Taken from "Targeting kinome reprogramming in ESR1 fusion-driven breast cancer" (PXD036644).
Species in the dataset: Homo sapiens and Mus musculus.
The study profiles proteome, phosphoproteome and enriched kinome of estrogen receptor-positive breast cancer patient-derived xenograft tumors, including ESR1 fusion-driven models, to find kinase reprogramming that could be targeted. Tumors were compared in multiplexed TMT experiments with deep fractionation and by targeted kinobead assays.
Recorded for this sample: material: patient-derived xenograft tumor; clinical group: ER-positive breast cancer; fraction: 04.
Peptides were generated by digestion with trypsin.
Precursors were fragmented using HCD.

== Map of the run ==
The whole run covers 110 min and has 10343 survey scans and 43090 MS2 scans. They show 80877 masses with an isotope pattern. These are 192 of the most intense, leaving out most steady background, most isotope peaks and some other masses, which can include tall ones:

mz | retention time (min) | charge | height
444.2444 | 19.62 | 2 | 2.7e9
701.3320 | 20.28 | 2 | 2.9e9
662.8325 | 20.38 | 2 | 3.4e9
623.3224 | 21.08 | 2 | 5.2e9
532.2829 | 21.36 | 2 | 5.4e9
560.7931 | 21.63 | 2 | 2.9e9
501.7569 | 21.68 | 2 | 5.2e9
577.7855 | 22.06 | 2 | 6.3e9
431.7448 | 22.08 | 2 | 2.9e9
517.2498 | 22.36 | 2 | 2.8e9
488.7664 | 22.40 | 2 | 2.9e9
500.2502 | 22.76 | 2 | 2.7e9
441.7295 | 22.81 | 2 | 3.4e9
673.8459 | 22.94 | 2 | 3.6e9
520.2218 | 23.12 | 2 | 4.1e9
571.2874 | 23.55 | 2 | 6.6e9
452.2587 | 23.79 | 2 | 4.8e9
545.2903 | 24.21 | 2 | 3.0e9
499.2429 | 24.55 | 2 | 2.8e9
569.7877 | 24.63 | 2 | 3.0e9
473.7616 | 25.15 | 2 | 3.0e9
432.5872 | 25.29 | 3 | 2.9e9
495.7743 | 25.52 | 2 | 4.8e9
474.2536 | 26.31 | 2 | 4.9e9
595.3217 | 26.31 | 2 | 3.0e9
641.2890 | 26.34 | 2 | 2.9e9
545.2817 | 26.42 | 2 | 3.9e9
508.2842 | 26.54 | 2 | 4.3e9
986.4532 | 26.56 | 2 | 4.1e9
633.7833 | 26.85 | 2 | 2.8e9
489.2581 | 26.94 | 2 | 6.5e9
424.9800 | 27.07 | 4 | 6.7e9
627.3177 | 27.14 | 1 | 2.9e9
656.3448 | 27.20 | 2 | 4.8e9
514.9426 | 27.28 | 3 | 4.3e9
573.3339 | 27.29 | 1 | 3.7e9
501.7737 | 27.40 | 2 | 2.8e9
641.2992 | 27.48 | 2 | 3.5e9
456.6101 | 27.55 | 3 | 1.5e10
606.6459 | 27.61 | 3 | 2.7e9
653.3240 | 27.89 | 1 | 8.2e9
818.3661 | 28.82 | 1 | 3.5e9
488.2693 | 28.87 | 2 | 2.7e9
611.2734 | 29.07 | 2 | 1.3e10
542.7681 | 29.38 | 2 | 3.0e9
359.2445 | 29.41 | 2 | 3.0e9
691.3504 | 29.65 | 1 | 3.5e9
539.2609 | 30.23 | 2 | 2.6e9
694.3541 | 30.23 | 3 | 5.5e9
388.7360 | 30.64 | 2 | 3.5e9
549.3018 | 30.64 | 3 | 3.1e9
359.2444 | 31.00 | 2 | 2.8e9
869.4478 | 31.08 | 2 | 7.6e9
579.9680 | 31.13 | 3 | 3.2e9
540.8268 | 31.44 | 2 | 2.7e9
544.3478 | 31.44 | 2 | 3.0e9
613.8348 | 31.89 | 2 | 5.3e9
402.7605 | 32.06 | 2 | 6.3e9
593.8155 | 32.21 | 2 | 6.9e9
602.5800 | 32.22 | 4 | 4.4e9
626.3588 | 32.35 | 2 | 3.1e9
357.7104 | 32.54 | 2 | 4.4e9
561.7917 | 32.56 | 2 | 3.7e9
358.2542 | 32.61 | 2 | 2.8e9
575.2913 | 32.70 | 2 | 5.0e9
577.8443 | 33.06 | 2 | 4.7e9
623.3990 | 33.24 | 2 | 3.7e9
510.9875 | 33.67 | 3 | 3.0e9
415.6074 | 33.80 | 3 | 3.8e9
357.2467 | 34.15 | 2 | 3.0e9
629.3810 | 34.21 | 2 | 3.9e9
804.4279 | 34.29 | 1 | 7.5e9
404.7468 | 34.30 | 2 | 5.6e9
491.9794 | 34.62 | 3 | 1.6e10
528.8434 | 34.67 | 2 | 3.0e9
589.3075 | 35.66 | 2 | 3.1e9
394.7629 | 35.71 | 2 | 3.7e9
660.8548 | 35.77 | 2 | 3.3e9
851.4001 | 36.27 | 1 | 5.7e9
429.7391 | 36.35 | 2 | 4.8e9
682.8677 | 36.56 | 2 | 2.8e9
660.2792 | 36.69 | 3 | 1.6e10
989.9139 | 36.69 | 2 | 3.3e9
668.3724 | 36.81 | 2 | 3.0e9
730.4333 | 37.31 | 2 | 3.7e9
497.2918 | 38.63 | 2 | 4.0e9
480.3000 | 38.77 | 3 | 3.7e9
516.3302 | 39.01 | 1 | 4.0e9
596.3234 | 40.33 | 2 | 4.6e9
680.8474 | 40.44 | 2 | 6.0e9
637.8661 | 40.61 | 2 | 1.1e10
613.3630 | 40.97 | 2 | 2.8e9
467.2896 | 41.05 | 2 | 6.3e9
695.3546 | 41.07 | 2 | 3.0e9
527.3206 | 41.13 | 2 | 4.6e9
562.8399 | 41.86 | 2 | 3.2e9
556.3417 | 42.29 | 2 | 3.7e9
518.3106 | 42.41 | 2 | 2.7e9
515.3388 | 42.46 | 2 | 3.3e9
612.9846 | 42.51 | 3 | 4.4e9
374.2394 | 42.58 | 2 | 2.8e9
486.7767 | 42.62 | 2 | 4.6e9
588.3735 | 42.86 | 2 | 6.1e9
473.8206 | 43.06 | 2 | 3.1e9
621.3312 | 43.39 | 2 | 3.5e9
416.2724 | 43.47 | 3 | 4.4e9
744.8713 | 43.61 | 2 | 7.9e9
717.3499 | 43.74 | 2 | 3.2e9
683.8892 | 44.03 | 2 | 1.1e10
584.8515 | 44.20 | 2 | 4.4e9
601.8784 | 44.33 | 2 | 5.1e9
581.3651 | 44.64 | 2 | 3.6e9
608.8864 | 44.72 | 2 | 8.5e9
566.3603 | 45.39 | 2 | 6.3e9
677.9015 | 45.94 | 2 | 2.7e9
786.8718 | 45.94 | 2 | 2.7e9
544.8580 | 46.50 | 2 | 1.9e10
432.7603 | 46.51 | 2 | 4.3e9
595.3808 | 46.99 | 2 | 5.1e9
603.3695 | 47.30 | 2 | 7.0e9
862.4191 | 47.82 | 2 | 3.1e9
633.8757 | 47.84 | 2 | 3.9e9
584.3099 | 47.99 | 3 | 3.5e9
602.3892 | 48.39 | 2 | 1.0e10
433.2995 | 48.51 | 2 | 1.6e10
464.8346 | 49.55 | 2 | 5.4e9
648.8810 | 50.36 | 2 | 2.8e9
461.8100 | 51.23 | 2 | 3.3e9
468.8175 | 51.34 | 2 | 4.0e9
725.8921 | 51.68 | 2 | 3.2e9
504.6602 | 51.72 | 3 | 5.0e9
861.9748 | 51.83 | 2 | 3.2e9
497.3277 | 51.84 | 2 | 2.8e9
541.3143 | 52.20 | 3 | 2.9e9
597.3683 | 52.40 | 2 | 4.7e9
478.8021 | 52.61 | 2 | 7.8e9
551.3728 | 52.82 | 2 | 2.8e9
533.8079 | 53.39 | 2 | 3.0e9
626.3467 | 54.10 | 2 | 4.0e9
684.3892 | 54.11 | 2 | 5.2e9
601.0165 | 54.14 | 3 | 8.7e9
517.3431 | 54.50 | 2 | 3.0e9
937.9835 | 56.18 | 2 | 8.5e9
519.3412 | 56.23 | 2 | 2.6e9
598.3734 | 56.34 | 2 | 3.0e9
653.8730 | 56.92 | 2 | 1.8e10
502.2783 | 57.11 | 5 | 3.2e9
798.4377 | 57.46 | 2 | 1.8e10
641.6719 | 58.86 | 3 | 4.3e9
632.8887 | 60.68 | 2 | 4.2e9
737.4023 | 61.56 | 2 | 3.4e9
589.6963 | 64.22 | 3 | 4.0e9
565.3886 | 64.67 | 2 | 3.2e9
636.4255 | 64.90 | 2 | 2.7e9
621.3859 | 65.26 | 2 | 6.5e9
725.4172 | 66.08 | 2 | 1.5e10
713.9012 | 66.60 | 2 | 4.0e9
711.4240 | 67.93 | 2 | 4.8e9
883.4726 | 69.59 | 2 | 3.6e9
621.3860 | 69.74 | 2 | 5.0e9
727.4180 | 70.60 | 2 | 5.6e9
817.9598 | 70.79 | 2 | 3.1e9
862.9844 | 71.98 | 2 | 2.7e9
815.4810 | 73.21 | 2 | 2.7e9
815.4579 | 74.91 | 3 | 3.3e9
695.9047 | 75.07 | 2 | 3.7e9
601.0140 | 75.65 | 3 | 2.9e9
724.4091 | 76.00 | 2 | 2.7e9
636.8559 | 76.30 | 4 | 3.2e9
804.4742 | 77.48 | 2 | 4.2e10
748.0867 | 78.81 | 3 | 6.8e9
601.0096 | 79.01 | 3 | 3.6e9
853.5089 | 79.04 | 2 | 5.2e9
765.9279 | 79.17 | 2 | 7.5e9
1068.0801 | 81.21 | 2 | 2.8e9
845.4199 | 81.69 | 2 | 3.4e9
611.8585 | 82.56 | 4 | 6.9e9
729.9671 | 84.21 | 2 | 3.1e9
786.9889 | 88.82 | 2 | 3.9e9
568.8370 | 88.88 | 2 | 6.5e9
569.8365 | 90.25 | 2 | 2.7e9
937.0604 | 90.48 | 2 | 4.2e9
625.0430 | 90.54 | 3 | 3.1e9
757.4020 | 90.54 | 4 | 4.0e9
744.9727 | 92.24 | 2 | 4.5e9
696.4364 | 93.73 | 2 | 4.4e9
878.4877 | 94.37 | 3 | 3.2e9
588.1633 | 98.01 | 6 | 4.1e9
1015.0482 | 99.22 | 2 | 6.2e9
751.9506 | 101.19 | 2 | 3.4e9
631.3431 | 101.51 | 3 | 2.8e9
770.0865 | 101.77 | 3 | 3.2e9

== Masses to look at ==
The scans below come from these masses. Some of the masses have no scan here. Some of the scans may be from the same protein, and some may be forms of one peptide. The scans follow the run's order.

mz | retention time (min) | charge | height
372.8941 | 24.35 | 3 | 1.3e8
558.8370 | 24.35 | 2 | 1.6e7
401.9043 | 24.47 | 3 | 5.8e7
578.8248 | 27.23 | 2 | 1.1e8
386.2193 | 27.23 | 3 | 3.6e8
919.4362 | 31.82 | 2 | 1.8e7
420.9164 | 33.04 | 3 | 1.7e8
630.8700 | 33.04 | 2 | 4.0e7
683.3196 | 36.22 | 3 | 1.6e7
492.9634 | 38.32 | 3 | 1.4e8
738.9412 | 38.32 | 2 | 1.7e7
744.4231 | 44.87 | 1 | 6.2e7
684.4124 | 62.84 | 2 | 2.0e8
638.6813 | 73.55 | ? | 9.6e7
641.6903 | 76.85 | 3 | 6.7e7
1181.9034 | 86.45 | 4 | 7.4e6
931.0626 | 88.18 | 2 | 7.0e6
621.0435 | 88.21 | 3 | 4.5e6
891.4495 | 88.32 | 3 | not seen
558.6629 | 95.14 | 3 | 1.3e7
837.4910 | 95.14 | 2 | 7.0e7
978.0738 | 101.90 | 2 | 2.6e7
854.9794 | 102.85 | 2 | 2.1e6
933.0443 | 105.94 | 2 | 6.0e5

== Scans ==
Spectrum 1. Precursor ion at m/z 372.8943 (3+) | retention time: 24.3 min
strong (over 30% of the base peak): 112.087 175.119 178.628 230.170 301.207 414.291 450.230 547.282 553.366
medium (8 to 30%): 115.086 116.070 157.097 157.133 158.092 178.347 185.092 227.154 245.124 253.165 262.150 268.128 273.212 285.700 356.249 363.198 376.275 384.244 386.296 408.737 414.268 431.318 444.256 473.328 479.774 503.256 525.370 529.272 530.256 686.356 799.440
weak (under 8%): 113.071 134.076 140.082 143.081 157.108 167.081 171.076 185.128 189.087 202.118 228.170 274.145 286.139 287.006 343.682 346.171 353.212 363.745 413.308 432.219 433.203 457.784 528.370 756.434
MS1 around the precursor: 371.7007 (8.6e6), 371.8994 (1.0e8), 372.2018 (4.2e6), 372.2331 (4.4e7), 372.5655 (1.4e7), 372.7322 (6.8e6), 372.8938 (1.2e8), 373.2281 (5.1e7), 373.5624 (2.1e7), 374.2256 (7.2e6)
First choice: (tmt)-ALRPSTSR, probability 0.99
From: Vimentin (Vim, P20152, Mus musculus)
Annotation: 175.12: y1, 262.15: y2, 363.20: y3, 450.23: y4, 547.28: y5, 274.15: y5++, 408.74: y7++, 301.21: b1, 414.29: b2, 285.70: b3++, 157.11: y1-H2O, 158.09: y1-NH3, 245.12: y2-NH3, 346.17: y3-NH3, 432.22: y4-H2O, 433.20: y4-NH3, 529.27: y5-H2O, 530.26: y5-NH3, 686.36: y6-NH3, 343.68: y6-NH3++, 799.44: y7-NH3, 553.37: b3-NH3, 273.21: a1, 386.30: a2, 157.10: PS-CO internal, 167.08: PS-H2O internal, 171.08: ST-H2O internal, 185.09: PS internal, 189.09: ST internal, 268.13: PST-H2O internal, 286.14: PST internal, 112.09: Imm-R-NH3, 230.17: tag ion

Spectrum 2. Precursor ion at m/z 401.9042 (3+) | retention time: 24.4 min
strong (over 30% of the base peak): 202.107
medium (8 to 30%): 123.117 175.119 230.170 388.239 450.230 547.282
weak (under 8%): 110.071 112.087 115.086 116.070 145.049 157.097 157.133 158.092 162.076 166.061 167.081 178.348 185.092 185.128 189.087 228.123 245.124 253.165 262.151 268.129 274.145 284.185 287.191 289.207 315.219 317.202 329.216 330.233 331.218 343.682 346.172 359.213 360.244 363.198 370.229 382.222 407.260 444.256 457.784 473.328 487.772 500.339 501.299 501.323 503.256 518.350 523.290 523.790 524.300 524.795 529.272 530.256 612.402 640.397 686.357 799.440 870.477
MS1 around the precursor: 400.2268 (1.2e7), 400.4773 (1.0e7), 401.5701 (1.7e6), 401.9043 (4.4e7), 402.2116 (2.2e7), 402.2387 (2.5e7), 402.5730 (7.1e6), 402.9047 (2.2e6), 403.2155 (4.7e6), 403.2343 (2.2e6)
Compared with scan 1, the neutral mass is about 87.03 Da heavier. The peaks in common include that scan's y1, y2, y3, y4, y5 and y5++. Moved by the same mass, divided by the ion's charge: scan 1's b1 to 388.24 (b2 here), b2 to 501.32 (b3 here), b3++ to 329.22 (b4++ here).
First choice: (tmt)-SALRPSTSR, probability 0.99
From: Vimentin (Vim, P20152, Mus musculus)
Annotation: 175.12: y1, 262.15: y2, 363.20: y3, 450.23: y4, 547.28: y5, 274.15: y5++, 444.26: y8++, 317.20: b1, 388.24: b2, 501.32: b3, 329.22: b4++, 158.09: y1-NH3, 245.12: y2-NH3, 346.17: y3-NH3, 529.27: y5-H2O, 530.26: y5-NH3, 686.36: y6-NH3, 343.68: y6-NH3++, 799.44: y7-NH3, 870.48: y8-NH3, 370.23: b2-H2O, 640.40: b4-NH3, 289.21: a1, 360.24: a2, 473.33: a3, 112.09: Imm-R-NH3, 230.17: tag ion

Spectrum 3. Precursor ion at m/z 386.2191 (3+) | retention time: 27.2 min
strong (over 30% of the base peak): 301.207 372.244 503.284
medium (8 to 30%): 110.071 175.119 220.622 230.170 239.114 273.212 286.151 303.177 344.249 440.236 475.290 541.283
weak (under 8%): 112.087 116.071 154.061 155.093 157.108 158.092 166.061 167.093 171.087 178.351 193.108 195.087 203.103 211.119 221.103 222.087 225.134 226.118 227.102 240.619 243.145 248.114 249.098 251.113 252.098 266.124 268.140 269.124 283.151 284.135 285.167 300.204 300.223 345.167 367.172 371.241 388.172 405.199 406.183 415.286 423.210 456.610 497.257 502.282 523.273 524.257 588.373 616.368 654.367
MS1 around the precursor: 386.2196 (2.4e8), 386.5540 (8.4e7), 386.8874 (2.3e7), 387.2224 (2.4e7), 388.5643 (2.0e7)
First choice: (tmt)-AAMITHQR, probability 0.99
From: Long-chain fatty acid transport protein 2 (SLC27A2, O14975, Homo sapiens)
Annotation: 175.12: y1, 303.18: y2, 440.24: y3, 220.62: y3++, 541.28: y4, 654.37: y5, 301.21: b1, 372.24: b2, 503.28: b3, 616.37: b4, 157.11: y1-H2O, 158.09: y1-NH3, 285.17: y2-H2O, 286.15: y2-NH3, 423.21: y3-NH3, 523.27: y4-H2O, 524.26: y4-NH3, 273.21: a1, 344.25: a2, 475.29: a3, 588.37: a4, 211.12: TH-CO internal, 221.10: TH-H2O internal, 239.11: TH internal, 266.12: HQ internal, 367.17: THQ internal, 110.07: Imm-H, 112.09: Imm-R-NH3, 230.17: tag ion

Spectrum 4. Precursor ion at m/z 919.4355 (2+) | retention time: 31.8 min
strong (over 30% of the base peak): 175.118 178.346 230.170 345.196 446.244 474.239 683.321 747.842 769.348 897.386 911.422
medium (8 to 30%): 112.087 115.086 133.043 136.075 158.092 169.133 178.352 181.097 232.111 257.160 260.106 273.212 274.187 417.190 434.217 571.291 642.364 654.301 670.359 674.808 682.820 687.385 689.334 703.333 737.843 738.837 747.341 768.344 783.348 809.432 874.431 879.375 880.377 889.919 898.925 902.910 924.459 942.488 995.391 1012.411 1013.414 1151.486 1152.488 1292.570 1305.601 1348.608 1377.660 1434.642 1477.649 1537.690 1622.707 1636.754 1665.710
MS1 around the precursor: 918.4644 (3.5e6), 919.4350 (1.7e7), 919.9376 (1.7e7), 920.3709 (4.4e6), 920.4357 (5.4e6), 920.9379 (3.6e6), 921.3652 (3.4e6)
First choice: (tmt)-DEPVRDENGYC(cam)VR, probability 0.99
From: Long-chain fatty acid transport protein 2 (SLC27A2, O14975, Homo sapiens)
Annotation: 175.12: y1, 274.19: y2, 434.22: y3, 654.30: y5, 768.34: y6, 897.39: y7, 1012.41: y8, 682.82: y11++, 747.34: y12++, 345.20: b1, 474.24: b2, 571.29: b3, 670.36: b4, 158.09: y1-NH3, 257.16: y2-NH3, 417.19: y3-NH3, 879.38: y7-H2O, 995.39: y8-NH3, 1151.49: y9-NH3, 809.43: b5-NH3, 924.46: b6-NH3, 446.24: a2, 642.36: a4, 232.11: C(cam)V-CO internal, 260.11: C(cam)V internal, 112.09: Imm-R-NH3, 133.04: Imm-C(cam), 136.08: Imm-Y, 230.17: tag ion, 1152.49: y9-NH3 M+1

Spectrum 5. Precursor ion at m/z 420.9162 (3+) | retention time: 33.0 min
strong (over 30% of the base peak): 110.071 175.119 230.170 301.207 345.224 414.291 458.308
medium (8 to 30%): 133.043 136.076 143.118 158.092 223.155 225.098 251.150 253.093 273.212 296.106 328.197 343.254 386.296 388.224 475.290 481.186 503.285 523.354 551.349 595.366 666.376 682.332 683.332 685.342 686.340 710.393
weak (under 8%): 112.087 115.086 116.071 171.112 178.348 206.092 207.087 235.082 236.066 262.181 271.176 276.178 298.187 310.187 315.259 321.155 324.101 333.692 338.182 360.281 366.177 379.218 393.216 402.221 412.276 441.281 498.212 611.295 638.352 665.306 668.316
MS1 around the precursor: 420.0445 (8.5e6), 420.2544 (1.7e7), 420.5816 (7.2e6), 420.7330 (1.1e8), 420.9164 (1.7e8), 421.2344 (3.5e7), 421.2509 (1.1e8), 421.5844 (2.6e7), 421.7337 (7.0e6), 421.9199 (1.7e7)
First choice: (tmt)-ALHDHLGLR, probability 0.99
From: Long-chain fatty acid transport protein 2 (SLC27A2, O14975, Homo sapiens)
Annotation: 175.12: y1, 345.22: y3, 458.31: y4, 595.37: y5, 298.19: y5++, 710.39: y6, 301.21: b1, 414.29: b2, 551.35: b3, 276.18: b3++, 666.38: b4, 333.69: b4++, 402.22: b5++, 158.09: y1-NH3, 271.18: y2-NH3, 328.20: y3-NH3, 441.28: y4-NH3, 393.22: b5-H2O++, 273.21: a1, 386.30: a2, 523.35: a3, 143.12: LG-CO internal, 171.11: LG internal, 223.16: LH-CO internal, 225.10: HD-CO internal, 251.15: LH internal, 253.09: HD internal, 366.18: LHD internal, 110.07: Imm-H, 112.09: Imm-R-NH3, 230.17: tag ion

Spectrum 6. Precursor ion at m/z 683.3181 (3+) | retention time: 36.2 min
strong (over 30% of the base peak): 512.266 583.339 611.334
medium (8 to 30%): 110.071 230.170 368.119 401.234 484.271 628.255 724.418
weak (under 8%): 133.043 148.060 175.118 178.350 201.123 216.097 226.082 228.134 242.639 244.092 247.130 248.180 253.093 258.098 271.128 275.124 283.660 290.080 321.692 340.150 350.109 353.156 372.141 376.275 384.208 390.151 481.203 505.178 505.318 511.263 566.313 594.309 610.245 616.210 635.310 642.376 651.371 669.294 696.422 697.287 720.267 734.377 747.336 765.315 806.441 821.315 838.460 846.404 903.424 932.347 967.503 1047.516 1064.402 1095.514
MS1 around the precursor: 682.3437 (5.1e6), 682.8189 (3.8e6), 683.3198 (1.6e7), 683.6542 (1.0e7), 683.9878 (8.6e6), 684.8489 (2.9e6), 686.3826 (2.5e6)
First choice: (tmt)-D(-h2o)GQVINETSQHHDDLE, probability 0.90
From: Vimentin (Vim, P20152, Mus musculus)
Annotation: 148.06: y1, 628.26: y5, 765.32: y6, 384.21: b2, 512.27: b3, 611.33: b4, 724.42: b5, 838.46: b6, 967.50: b7, 610.25: y5-H2O, 594.31: b4-NH3, 484.27: a3, 583.34: a4, 696.42: a5, 216.10: SQ internal, 226.08: NE-H2O internal, 228.13: QV internal, 244.09: NE internal, 247.13: HH-CO internal, 253.09: HD internal, 275.12: HH internal, 353.16: SQH internal, 368.12: HDD internal, 390.15: HHD internal, 481.20: HDDL internal, 505.18: HHDD internal, 110.07: Imm-H, 230.17: tag ion

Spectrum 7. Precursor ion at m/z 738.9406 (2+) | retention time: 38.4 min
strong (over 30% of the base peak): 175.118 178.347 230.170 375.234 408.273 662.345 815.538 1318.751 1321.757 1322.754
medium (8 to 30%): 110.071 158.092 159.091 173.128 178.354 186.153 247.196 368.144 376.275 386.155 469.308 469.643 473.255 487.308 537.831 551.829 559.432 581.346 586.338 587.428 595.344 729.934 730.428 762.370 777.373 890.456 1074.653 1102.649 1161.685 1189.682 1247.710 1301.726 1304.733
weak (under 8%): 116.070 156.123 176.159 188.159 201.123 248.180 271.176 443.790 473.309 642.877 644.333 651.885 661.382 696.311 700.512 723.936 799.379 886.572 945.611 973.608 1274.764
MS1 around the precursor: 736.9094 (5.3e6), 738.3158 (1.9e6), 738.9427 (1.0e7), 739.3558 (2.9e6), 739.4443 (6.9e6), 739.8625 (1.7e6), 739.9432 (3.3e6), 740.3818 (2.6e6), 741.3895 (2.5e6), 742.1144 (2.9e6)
First choice: (tmt)-K(tmt)LDASESLR, probability 0.99
From: Clathrin heavy chain 1 (CLTC, Q00610, Homo sapiens)
Annotation: 175.12: y1, 375.23: y3, 662.35: y6, 777.37: y7, 890.46: y8, 587.43: b1, 700.51: b2, 815.54: b3, 886.57: b4, 443.79: b4++, 973.61: b5, 487.31: b5++, 1102.65: b6, 551.83: b6++, 1189.68: b7, 595.34: b7++, 651.89: b8++, 158.09: y1-NH3, 271.18: y2-NH3, 644.33: y6-H2O, 586.34: b7-H2O++, 642.88: b8-H2O++, 559.43: a1, 945.61: a5, 1074.65: a6, 1161.69: a7, 729.93: precursor-H2O++, 730.43: precursor-NH3++, 173.13: SL-CO internal, 201.12: SL internal, 230.17: tag ion

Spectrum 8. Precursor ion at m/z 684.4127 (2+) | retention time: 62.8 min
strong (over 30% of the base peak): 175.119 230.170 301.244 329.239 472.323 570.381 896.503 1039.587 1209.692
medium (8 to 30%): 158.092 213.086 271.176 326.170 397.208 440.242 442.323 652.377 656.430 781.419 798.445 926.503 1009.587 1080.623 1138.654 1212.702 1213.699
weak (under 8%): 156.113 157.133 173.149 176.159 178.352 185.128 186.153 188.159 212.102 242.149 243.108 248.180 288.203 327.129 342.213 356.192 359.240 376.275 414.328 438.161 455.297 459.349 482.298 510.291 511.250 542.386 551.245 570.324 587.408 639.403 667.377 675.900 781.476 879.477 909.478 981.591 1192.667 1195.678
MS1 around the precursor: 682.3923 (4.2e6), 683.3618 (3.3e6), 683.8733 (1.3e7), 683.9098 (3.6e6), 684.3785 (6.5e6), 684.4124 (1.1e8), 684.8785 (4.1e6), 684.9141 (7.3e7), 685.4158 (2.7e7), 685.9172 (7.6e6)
First choice: (tmt)-VLQNPDLALR, probability 0.99
From: Clathrin heavy chain 1 (CLTC, Q00610, Homo sapiens)
Annotation: 175.12: y1, 288.20: y2, 359.24: y3, 472.32: y4, 798.45: y7, 926.50: y8, 1039.59: y9, 329.24: b1, 442.32: b2, 570.38: b3, 781.48: b5, 896.50: b6, 1009.59: b7, 1080.62: b8, 158.09: y1-NH3, 271.18: y2-NH3, 342.21: y3-NH3, 455.30: y4-NH3, 570.32: y5-NH3, 667.38: y6-NH3, 781.42: y7-NH3, 909.48: y8-NH3, 879.48: b6-NH3, 301.24: a1, 414.33: a2, 542.39: a3, 981.59: a7, 675.90: precursor-NH3++, 157.13: LA-CO internal, 185.13: LA internal, 212.10: NP internal, 213.09: PD internal, 242.15: LQ internal, 243.11: QN internal, 326.17: PDL internal, 327.13: NPD internal, 356.19: LQN internal, 397.21: PDLA internal, 510.29: PDLAL internal, 230.17: tag ion

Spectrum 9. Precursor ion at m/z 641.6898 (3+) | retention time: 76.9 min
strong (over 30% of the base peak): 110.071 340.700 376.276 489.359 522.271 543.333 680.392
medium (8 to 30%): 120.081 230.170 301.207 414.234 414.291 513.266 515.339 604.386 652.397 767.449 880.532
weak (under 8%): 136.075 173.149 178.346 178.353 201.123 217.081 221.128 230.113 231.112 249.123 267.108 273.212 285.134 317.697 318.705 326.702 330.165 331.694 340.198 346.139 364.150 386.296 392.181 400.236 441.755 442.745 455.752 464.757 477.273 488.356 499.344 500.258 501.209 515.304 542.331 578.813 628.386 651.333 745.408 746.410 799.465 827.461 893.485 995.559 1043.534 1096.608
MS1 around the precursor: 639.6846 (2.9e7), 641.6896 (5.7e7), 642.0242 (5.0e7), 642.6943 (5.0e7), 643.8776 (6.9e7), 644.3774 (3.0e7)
First choice: (tmt)-ALEHFTDLYDIK(tmt), probability 0.99
From: Clathrin heavy chain 1 (CLTC, Q00610, Homo sapiens)
Annotation: 376.28: y1, 489.36: y2, 604.39: y3, 767.45: y4, 880.53: y5, 995.56: y6, 1096.61: y7, 301.21: b1, 414.29: b2, 543.33: b3, 680.39: b4, 340.70: b4++, 827.46: b5, 414.23: b5++, 464.76: b6++, 1043.53: b7, 522.27: b7++, 578.81: b8++, 331.69: b4-H2O++, 455.75: b6-H2O++, 513.27: b7-H2O++, 651.33: b9-H2O++, 273.21: a1, 386.30: a2, 515.34: a3, 652.40: a4, 799.47: a5, 217.08: TD internal, 221.13: FT-CO internal, 231.11: FT-H2O internal, 249.12: FT internal, 267.11: EH internal, 285.13: HF internal, 330.17: TDL internal, 346.14: FTD-H2O internal, 364.15: FTD internal, 392.18: DLY internal, 501.21: HFTD internal, 110.07: Imm-H, 120.08: Imm-F, 136.08: Imm-Y, 230.17: tag ion

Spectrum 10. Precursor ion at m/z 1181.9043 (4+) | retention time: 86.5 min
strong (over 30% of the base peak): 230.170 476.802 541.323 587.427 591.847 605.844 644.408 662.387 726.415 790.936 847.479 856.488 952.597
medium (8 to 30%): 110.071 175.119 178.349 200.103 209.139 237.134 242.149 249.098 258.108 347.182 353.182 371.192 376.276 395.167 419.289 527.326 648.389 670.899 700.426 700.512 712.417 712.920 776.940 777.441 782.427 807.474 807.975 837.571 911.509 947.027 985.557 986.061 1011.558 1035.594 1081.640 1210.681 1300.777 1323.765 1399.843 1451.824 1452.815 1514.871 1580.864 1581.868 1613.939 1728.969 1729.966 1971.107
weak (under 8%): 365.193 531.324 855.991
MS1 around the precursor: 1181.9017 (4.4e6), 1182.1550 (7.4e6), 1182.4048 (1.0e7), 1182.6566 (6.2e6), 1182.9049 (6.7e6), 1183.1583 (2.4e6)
First choice: (tmt)-K(tmt)LHDEEIQELQAQIQEQHVQIDVDVSK(tmt)PDLTAALR, probability 0.99
From: Vimentin (Vim, P20152, Mus musculus)
Annotation: 175.12: y1, 531.32: y5, 644.41: y6, 856.49: y8, 1300.78: y10, 1399.84: y11, 700.43: y11++, 1514.87: y12, 1613.94: y13, 807.47: y13++, 1728.97: y14, 985.56: y16++, 587.43: b1, 700.51: b2, 837.57: b3, 419.29: b3++, 952.60: b4, 476.80: b4++, 1081.64: b5, 541.32: b5++, 1210.68: b6, 605.84: b6++, 1323.77: b7, 662.39: b7++, 1451.82: b8, 726.42: b8++, 1580.86: b9, 790.94: b9++, 847.48: b10++, 911.51: b11++, 947.03: b12++, 782.43: b9-NH3++, 200.10: QA internal, 209.14: HV-CO internal, 237.13: HV internal, 242.15: IQ internal, 258.11: QE internal, 353.18: EIQ-H2O internal, 365.19: QHV internal, 371.19: EIQ internal, 395.17: EQH internal, 110.07: Imm-H, 230.17: tag ion, 807.98: y13++ M+1, 986.06: y16++ M+1, 1452.82: b8 M+1, 1581.87: b9 M+1, 1729.97: y14 M+1

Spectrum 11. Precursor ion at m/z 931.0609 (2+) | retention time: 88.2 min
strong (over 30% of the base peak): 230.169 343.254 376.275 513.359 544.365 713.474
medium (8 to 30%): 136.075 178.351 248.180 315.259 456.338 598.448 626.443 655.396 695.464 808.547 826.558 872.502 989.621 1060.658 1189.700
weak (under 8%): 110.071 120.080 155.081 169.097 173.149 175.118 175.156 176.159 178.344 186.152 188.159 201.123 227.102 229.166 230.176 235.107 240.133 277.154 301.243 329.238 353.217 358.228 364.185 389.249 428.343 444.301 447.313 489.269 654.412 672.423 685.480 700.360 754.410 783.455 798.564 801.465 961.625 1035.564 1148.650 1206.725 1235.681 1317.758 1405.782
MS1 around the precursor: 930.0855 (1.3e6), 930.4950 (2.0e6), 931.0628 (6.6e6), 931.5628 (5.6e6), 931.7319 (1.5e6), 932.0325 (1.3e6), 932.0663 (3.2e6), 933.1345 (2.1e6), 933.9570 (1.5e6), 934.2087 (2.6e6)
First choice: (tmt)-LLGISLYAEQPAK(tmt), probability 0.99
From: Mitochondrial intermediate peptidase (MIPEP, Q99797, Homo sapiens)
Annotation: 376.28: y1, 447.31: y2, 544.37: y3, 672.42: y4, 801.47: y5, 872.50: y6, 1035.56: y7, 1148.65: y8, 1235.68: y9, 1405.78: y11, 343.25: b1, 456.34: b2, 513.36: b3, 626.44: b4, 713.47: b5, 826.56: b6, 989.62: b7, 1060.66: b8, 1189.70: b9, 1317.76: b10, 654.41: y4-H2O, 655.40: y4-NH3, 783.46: y5-H2O, 695.46: b5-H2O, 808.55: b6-H2O, 315.26: a1, 428.34: a2, 598.45: a4, 685.48: a5, 798.56: a6, 961.63: a7, 169.10: PA internal, 201.12: IS internal, 235.11: YA internal, 277.15: LY internal, 364.19: SLY internal, 136.08: Imm-Y, 230.17: tag ion

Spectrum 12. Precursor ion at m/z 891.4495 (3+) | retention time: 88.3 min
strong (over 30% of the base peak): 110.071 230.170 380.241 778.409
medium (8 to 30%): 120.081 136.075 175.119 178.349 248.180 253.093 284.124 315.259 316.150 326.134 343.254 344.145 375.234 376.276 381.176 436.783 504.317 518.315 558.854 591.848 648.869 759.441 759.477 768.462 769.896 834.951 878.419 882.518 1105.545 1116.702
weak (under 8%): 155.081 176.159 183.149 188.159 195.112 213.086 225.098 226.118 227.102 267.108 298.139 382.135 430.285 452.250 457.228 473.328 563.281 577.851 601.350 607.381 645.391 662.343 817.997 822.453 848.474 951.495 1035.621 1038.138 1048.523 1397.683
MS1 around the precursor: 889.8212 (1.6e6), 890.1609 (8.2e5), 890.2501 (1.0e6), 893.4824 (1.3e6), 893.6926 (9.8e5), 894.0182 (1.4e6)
First choice: (tmt)-K(tmt)GDLYFNSGDLLMVDHENF, probability 0.70
From: Long-chain fatty acid transport protein 2 (SLC27A2, O14975, Homo sapiens), if the peptide is right
Annotation: 759.48: b3, 380.24: b3++, 436.78: b4++, 1035.62: b5, 518.32: b5++, 591.85: b6++, 648.87: b7++, 778.41: b10++, 834.95: b11++, 769.90: b10-NH3++, 382.14: DHE internal, 110.07: Imm-H, 120.08: Imm-F, 136.08: Imm-Y, 230.17: tag ion

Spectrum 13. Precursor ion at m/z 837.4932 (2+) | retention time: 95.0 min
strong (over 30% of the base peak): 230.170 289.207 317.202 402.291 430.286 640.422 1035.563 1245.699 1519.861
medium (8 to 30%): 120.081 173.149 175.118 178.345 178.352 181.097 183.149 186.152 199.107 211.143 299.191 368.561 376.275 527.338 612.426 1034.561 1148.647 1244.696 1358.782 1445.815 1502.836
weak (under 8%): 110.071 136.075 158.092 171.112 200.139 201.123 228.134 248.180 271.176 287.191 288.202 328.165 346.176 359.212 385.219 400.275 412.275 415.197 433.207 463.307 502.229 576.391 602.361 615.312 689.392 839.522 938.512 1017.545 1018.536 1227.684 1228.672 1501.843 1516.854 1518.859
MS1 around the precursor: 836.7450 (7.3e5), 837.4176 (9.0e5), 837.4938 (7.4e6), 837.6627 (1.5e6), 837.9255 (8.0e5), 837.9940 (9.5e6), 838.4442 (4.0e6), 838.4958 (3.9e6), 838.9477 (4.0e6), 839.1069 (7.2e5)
First choice: (tmt)-SLPLPTFSSLNLR, probability 0.99
From: Vimentin (Vim, P20152, Mus musculus)
Annotation: 175.12: y1, 288.20: y2, 602.36: y5, 689.39: y6, 1034.56: y9, 1244.70: y11, 317.20: b1, 430.29: b2, 527.34: b3, 640.42: b4, 158.09: y1-NH3, 271.18: y2-NH3, 385.22: y3-NH3, 412.28: b2-H2O, 289.21: a1, 402.29: a2, 612.43: a4, 171.11: PT-CO internal, 181.10: PT-H2O internal, 183.15: LP-CO internal, 199.11: PT internal, 200.14: LN-CO internal, 201.12: SL internal, 211.14: LP internal, 228.13: LN internal, 328.17: PTF-H2O internal, 346.18: PTF internal, 433.21: PTFS internal, 120.08: Imm-F, 230.17: tag ion

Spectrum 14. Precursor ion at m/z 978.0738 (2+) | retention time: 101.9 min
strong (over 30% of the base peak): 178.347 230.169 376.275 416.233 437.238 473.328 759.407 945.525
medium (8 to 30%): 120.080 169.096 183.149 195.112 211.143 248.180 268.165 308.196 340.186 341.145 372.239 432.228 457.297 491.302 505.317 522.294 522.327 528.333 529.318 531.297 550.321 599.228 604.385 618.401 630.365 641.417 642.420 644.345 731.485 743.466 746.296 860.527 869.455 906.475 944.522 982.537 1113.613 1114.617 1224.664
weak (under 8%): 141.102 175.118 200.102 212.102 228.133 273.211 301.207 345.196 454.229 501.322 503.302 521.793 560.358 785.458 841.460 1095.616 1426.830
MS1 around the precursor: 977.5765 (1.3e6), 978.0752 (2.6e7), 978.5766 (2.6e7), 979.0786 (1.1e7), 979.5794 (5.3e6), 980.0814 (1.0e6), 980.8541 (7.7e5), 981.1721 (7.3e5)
First choice: (tmt)-ADLPNELIELLEK(tmt), probability 0.99
From: Clathrin heavy chain 1 (CLTC, Q00610, Homo sapiens) (or a close relative)
Annotation: 376.28: y1, 505.32: y2, 618.40: y3, 731.49: y4, 860.53: y5, 1426.83: y10, 301.21: b1, 416.23: b2, 529.32: b3, 869.46: b6, 982.54: b7, 1095.62: b8, 1224.66: b9, 273.21: a1, 501.32: a3, 841.46: a6, 341.15: PNE internal, 454.23: LPNE internal, 230.17: tag ion

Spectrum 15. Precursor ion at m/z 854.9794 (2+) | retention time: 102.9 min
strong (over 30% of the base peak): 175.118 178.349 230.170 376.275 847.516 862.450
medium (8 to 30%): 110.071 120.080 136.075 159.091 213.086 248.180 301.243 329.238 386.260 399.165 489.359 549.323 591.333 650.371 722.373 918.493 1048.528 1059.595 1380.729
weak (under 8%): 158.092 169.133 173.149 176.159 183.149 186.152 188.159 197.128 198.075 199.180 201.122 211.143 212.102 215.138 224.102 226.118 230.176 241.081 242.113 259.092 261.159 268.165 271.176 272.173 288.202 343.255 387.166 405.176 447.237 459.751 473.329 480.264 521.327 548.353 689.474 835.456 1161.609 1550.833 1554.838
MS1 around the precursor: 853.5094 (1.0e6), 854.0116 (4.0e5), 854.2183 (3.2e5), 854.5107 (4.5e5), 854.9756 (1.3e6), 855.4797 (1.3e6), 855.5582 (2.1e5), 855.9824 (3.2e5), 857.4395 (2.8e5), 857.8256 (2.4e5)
First choice: (tmt)-VGYTPDWIFLLR, probability 0.99
From: Clathrin heavy chain 1 (CLTC, Q00610, Homo sapiens) (or a close relative)
Annotation: 175.12: y1, 288.20: y2, 548.35: y4, 847.52: y6, 1059.60: y8, 1380.73: y11, 329.24: b1, 386.26: b2, 549.32: b3, 650.37: b4, 862.45: b6, 1048.53: b7, 1161.61: b8, 158.09: y1-NH3, 271.18: y2-NH3, 301.24: a1, 521.33: a3, 399.17: PDW internal, 447.24: WIF internal, 120.08: Imm-F, 136.08: Imm-Y, 159.09: Imm-W, 230.17: tag ion

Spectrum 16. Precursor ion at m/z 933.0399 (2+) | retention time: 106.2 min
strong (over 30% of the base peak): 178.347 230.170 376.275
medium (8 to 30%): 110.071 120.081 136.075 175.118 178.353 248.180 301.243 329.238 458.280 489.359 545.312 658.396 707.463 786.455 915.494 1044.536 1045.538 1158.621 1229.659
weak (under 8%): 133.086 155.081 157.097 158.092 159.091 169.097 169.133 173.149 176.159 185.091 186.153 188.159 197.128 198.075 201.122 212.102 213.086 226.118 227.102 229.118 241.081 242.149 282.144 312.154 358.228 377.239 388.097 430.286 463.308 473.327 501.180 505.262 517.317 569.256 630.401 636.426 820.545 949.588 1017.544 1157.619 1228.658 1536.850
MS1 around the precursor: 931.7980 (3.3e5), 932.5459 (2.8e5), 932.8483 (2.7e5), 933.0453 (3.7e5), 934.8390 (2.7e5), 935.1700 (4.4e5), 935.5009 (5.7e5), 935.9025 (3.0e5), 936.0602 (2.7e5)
First choice: (tmt)-VESLQEEIAFLK(tmt) as its M+1 isotope, probability 0.90
From: Vimentin (Vim, P20152, Mus musculus)
Annotation: 376.28: y1, 489.36: y2, 636.43: y3, 707.46: y4, 820.55: y5, 949.59: y6, 329.24: b1, 458.28: b2, 545.31: b3, 658.40: b4, 786.46: b5, 915.49: b6, 1044.54: b7, 1157.62: b8, 1228.66: b9, 301.24: a1, 430.29: a2, 517.32: a3, 630.40: a4, 120.08: Imm-F, 230.17: tag ion, 1045.54: b7 M+1, 1158.62: b8 M+1, 1229.66: b9 M+1

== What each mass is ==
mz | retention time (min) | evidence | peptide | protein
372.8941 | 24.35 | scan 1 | (tmt)-ALRPSTSR | Vim
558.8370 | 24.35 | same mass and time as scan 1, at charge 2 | (tmt)-ALRPSTSR | Vim
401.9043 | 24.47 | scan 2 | (tmt)-SALRPSTSR | Vim
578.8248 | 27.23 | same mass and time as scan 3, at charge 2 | (tmt)-AAMITHQR | SLC27A2
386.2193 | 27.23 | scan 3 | (tmt)-AAMITHQR | SLC27A2
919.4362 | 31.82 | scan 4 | (tmt)-DEPVRDENGYC(cam)VR | SLC27A2
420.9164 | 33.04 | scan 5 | (tmt)-ALHDHLGLR | SLC27A2
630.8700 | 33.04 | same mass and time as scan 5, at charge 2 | (tmt)-ALHDHLGLR | SLC27A2
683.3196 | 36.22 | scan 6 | (tmt)-D(-h2o)GQVINETSQHHDDLE | Vim
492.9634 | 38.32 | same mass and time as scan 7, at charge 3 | (tmt)-K(tmt)LDASESLR | CLTC
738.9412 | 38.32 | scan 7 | (tmt)-K(tmt)LDASESLR | CLTC
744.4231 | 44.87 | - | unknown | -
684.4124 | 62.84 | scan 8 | (tmt)-VLQNPDLALR | CLTC
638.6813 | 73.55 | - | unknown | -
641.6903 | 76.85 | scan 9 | (tmt)-ALEHFTDLYDIK(tmt) | CLTC
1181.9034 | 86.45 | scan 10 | (tmt)-K(tmt)LHDEEIQELQAQIQEQHVQIDVDVSK(tmt)PDLTAALR | Vim
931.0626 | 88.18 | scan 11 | (tmt)-LLGISLYAEQPAK(tmt) | MIPEP
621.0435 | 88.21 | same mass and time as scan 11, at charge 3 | (tmt)-LLGISLYAEQPAK(tmt) | MIPEP
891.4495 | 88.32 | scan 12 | (tmt)-K(tmt)GDLYFNSGDLLMVDHENF (uncertain) | SLC27A2, if the peptide is right
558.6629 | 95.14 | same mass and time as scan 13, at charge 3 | (tmt)-SLPLPTFSSLNLR | Vim
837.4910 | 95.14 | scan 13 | (tmt)-SLPLPTFSSLNLR | Vim
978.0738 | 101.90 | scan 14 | (tmt)-ADLPNELIELLEK(tmt) | CLTC (or a close relative)
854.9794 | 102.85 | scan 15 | (tmt)-VGYTPDWIFLLR | CLTC (or a close relative)
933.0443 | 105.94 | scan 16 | (tmt)-VESLQEEIAFLK(tmt) as its M+1 isotope | Vim

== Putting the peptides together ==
- Scans 1, 2, 6, 10, 13 and 16: 6 peptides of Vimentin (Vim, P20152, Mus musculus). These scans cover residues 42-50, 224-270, 412-424 and 451-466 of its 466 residues.
- Scans 3, 4 and 5: 3 peptides of Long-chain fatty acid transport protein 2 (SLC27A2, O14975, Homo sapiens). These scans cover residues 94-102, 234-241 and 404-416 of its 620 residues. Scan 12 may belong here too.
- Scans 7, 8, 9, 14 and 15: 5 peptides of Clathrin heavy chain 1 (CLTC, Q00610, Homo sapiens). These scans cover residues 341-350, 508-519, 626-637, 998-1010 and 1612-1620 of its 1675 residues. 2 of the peptides could also come from a close relative.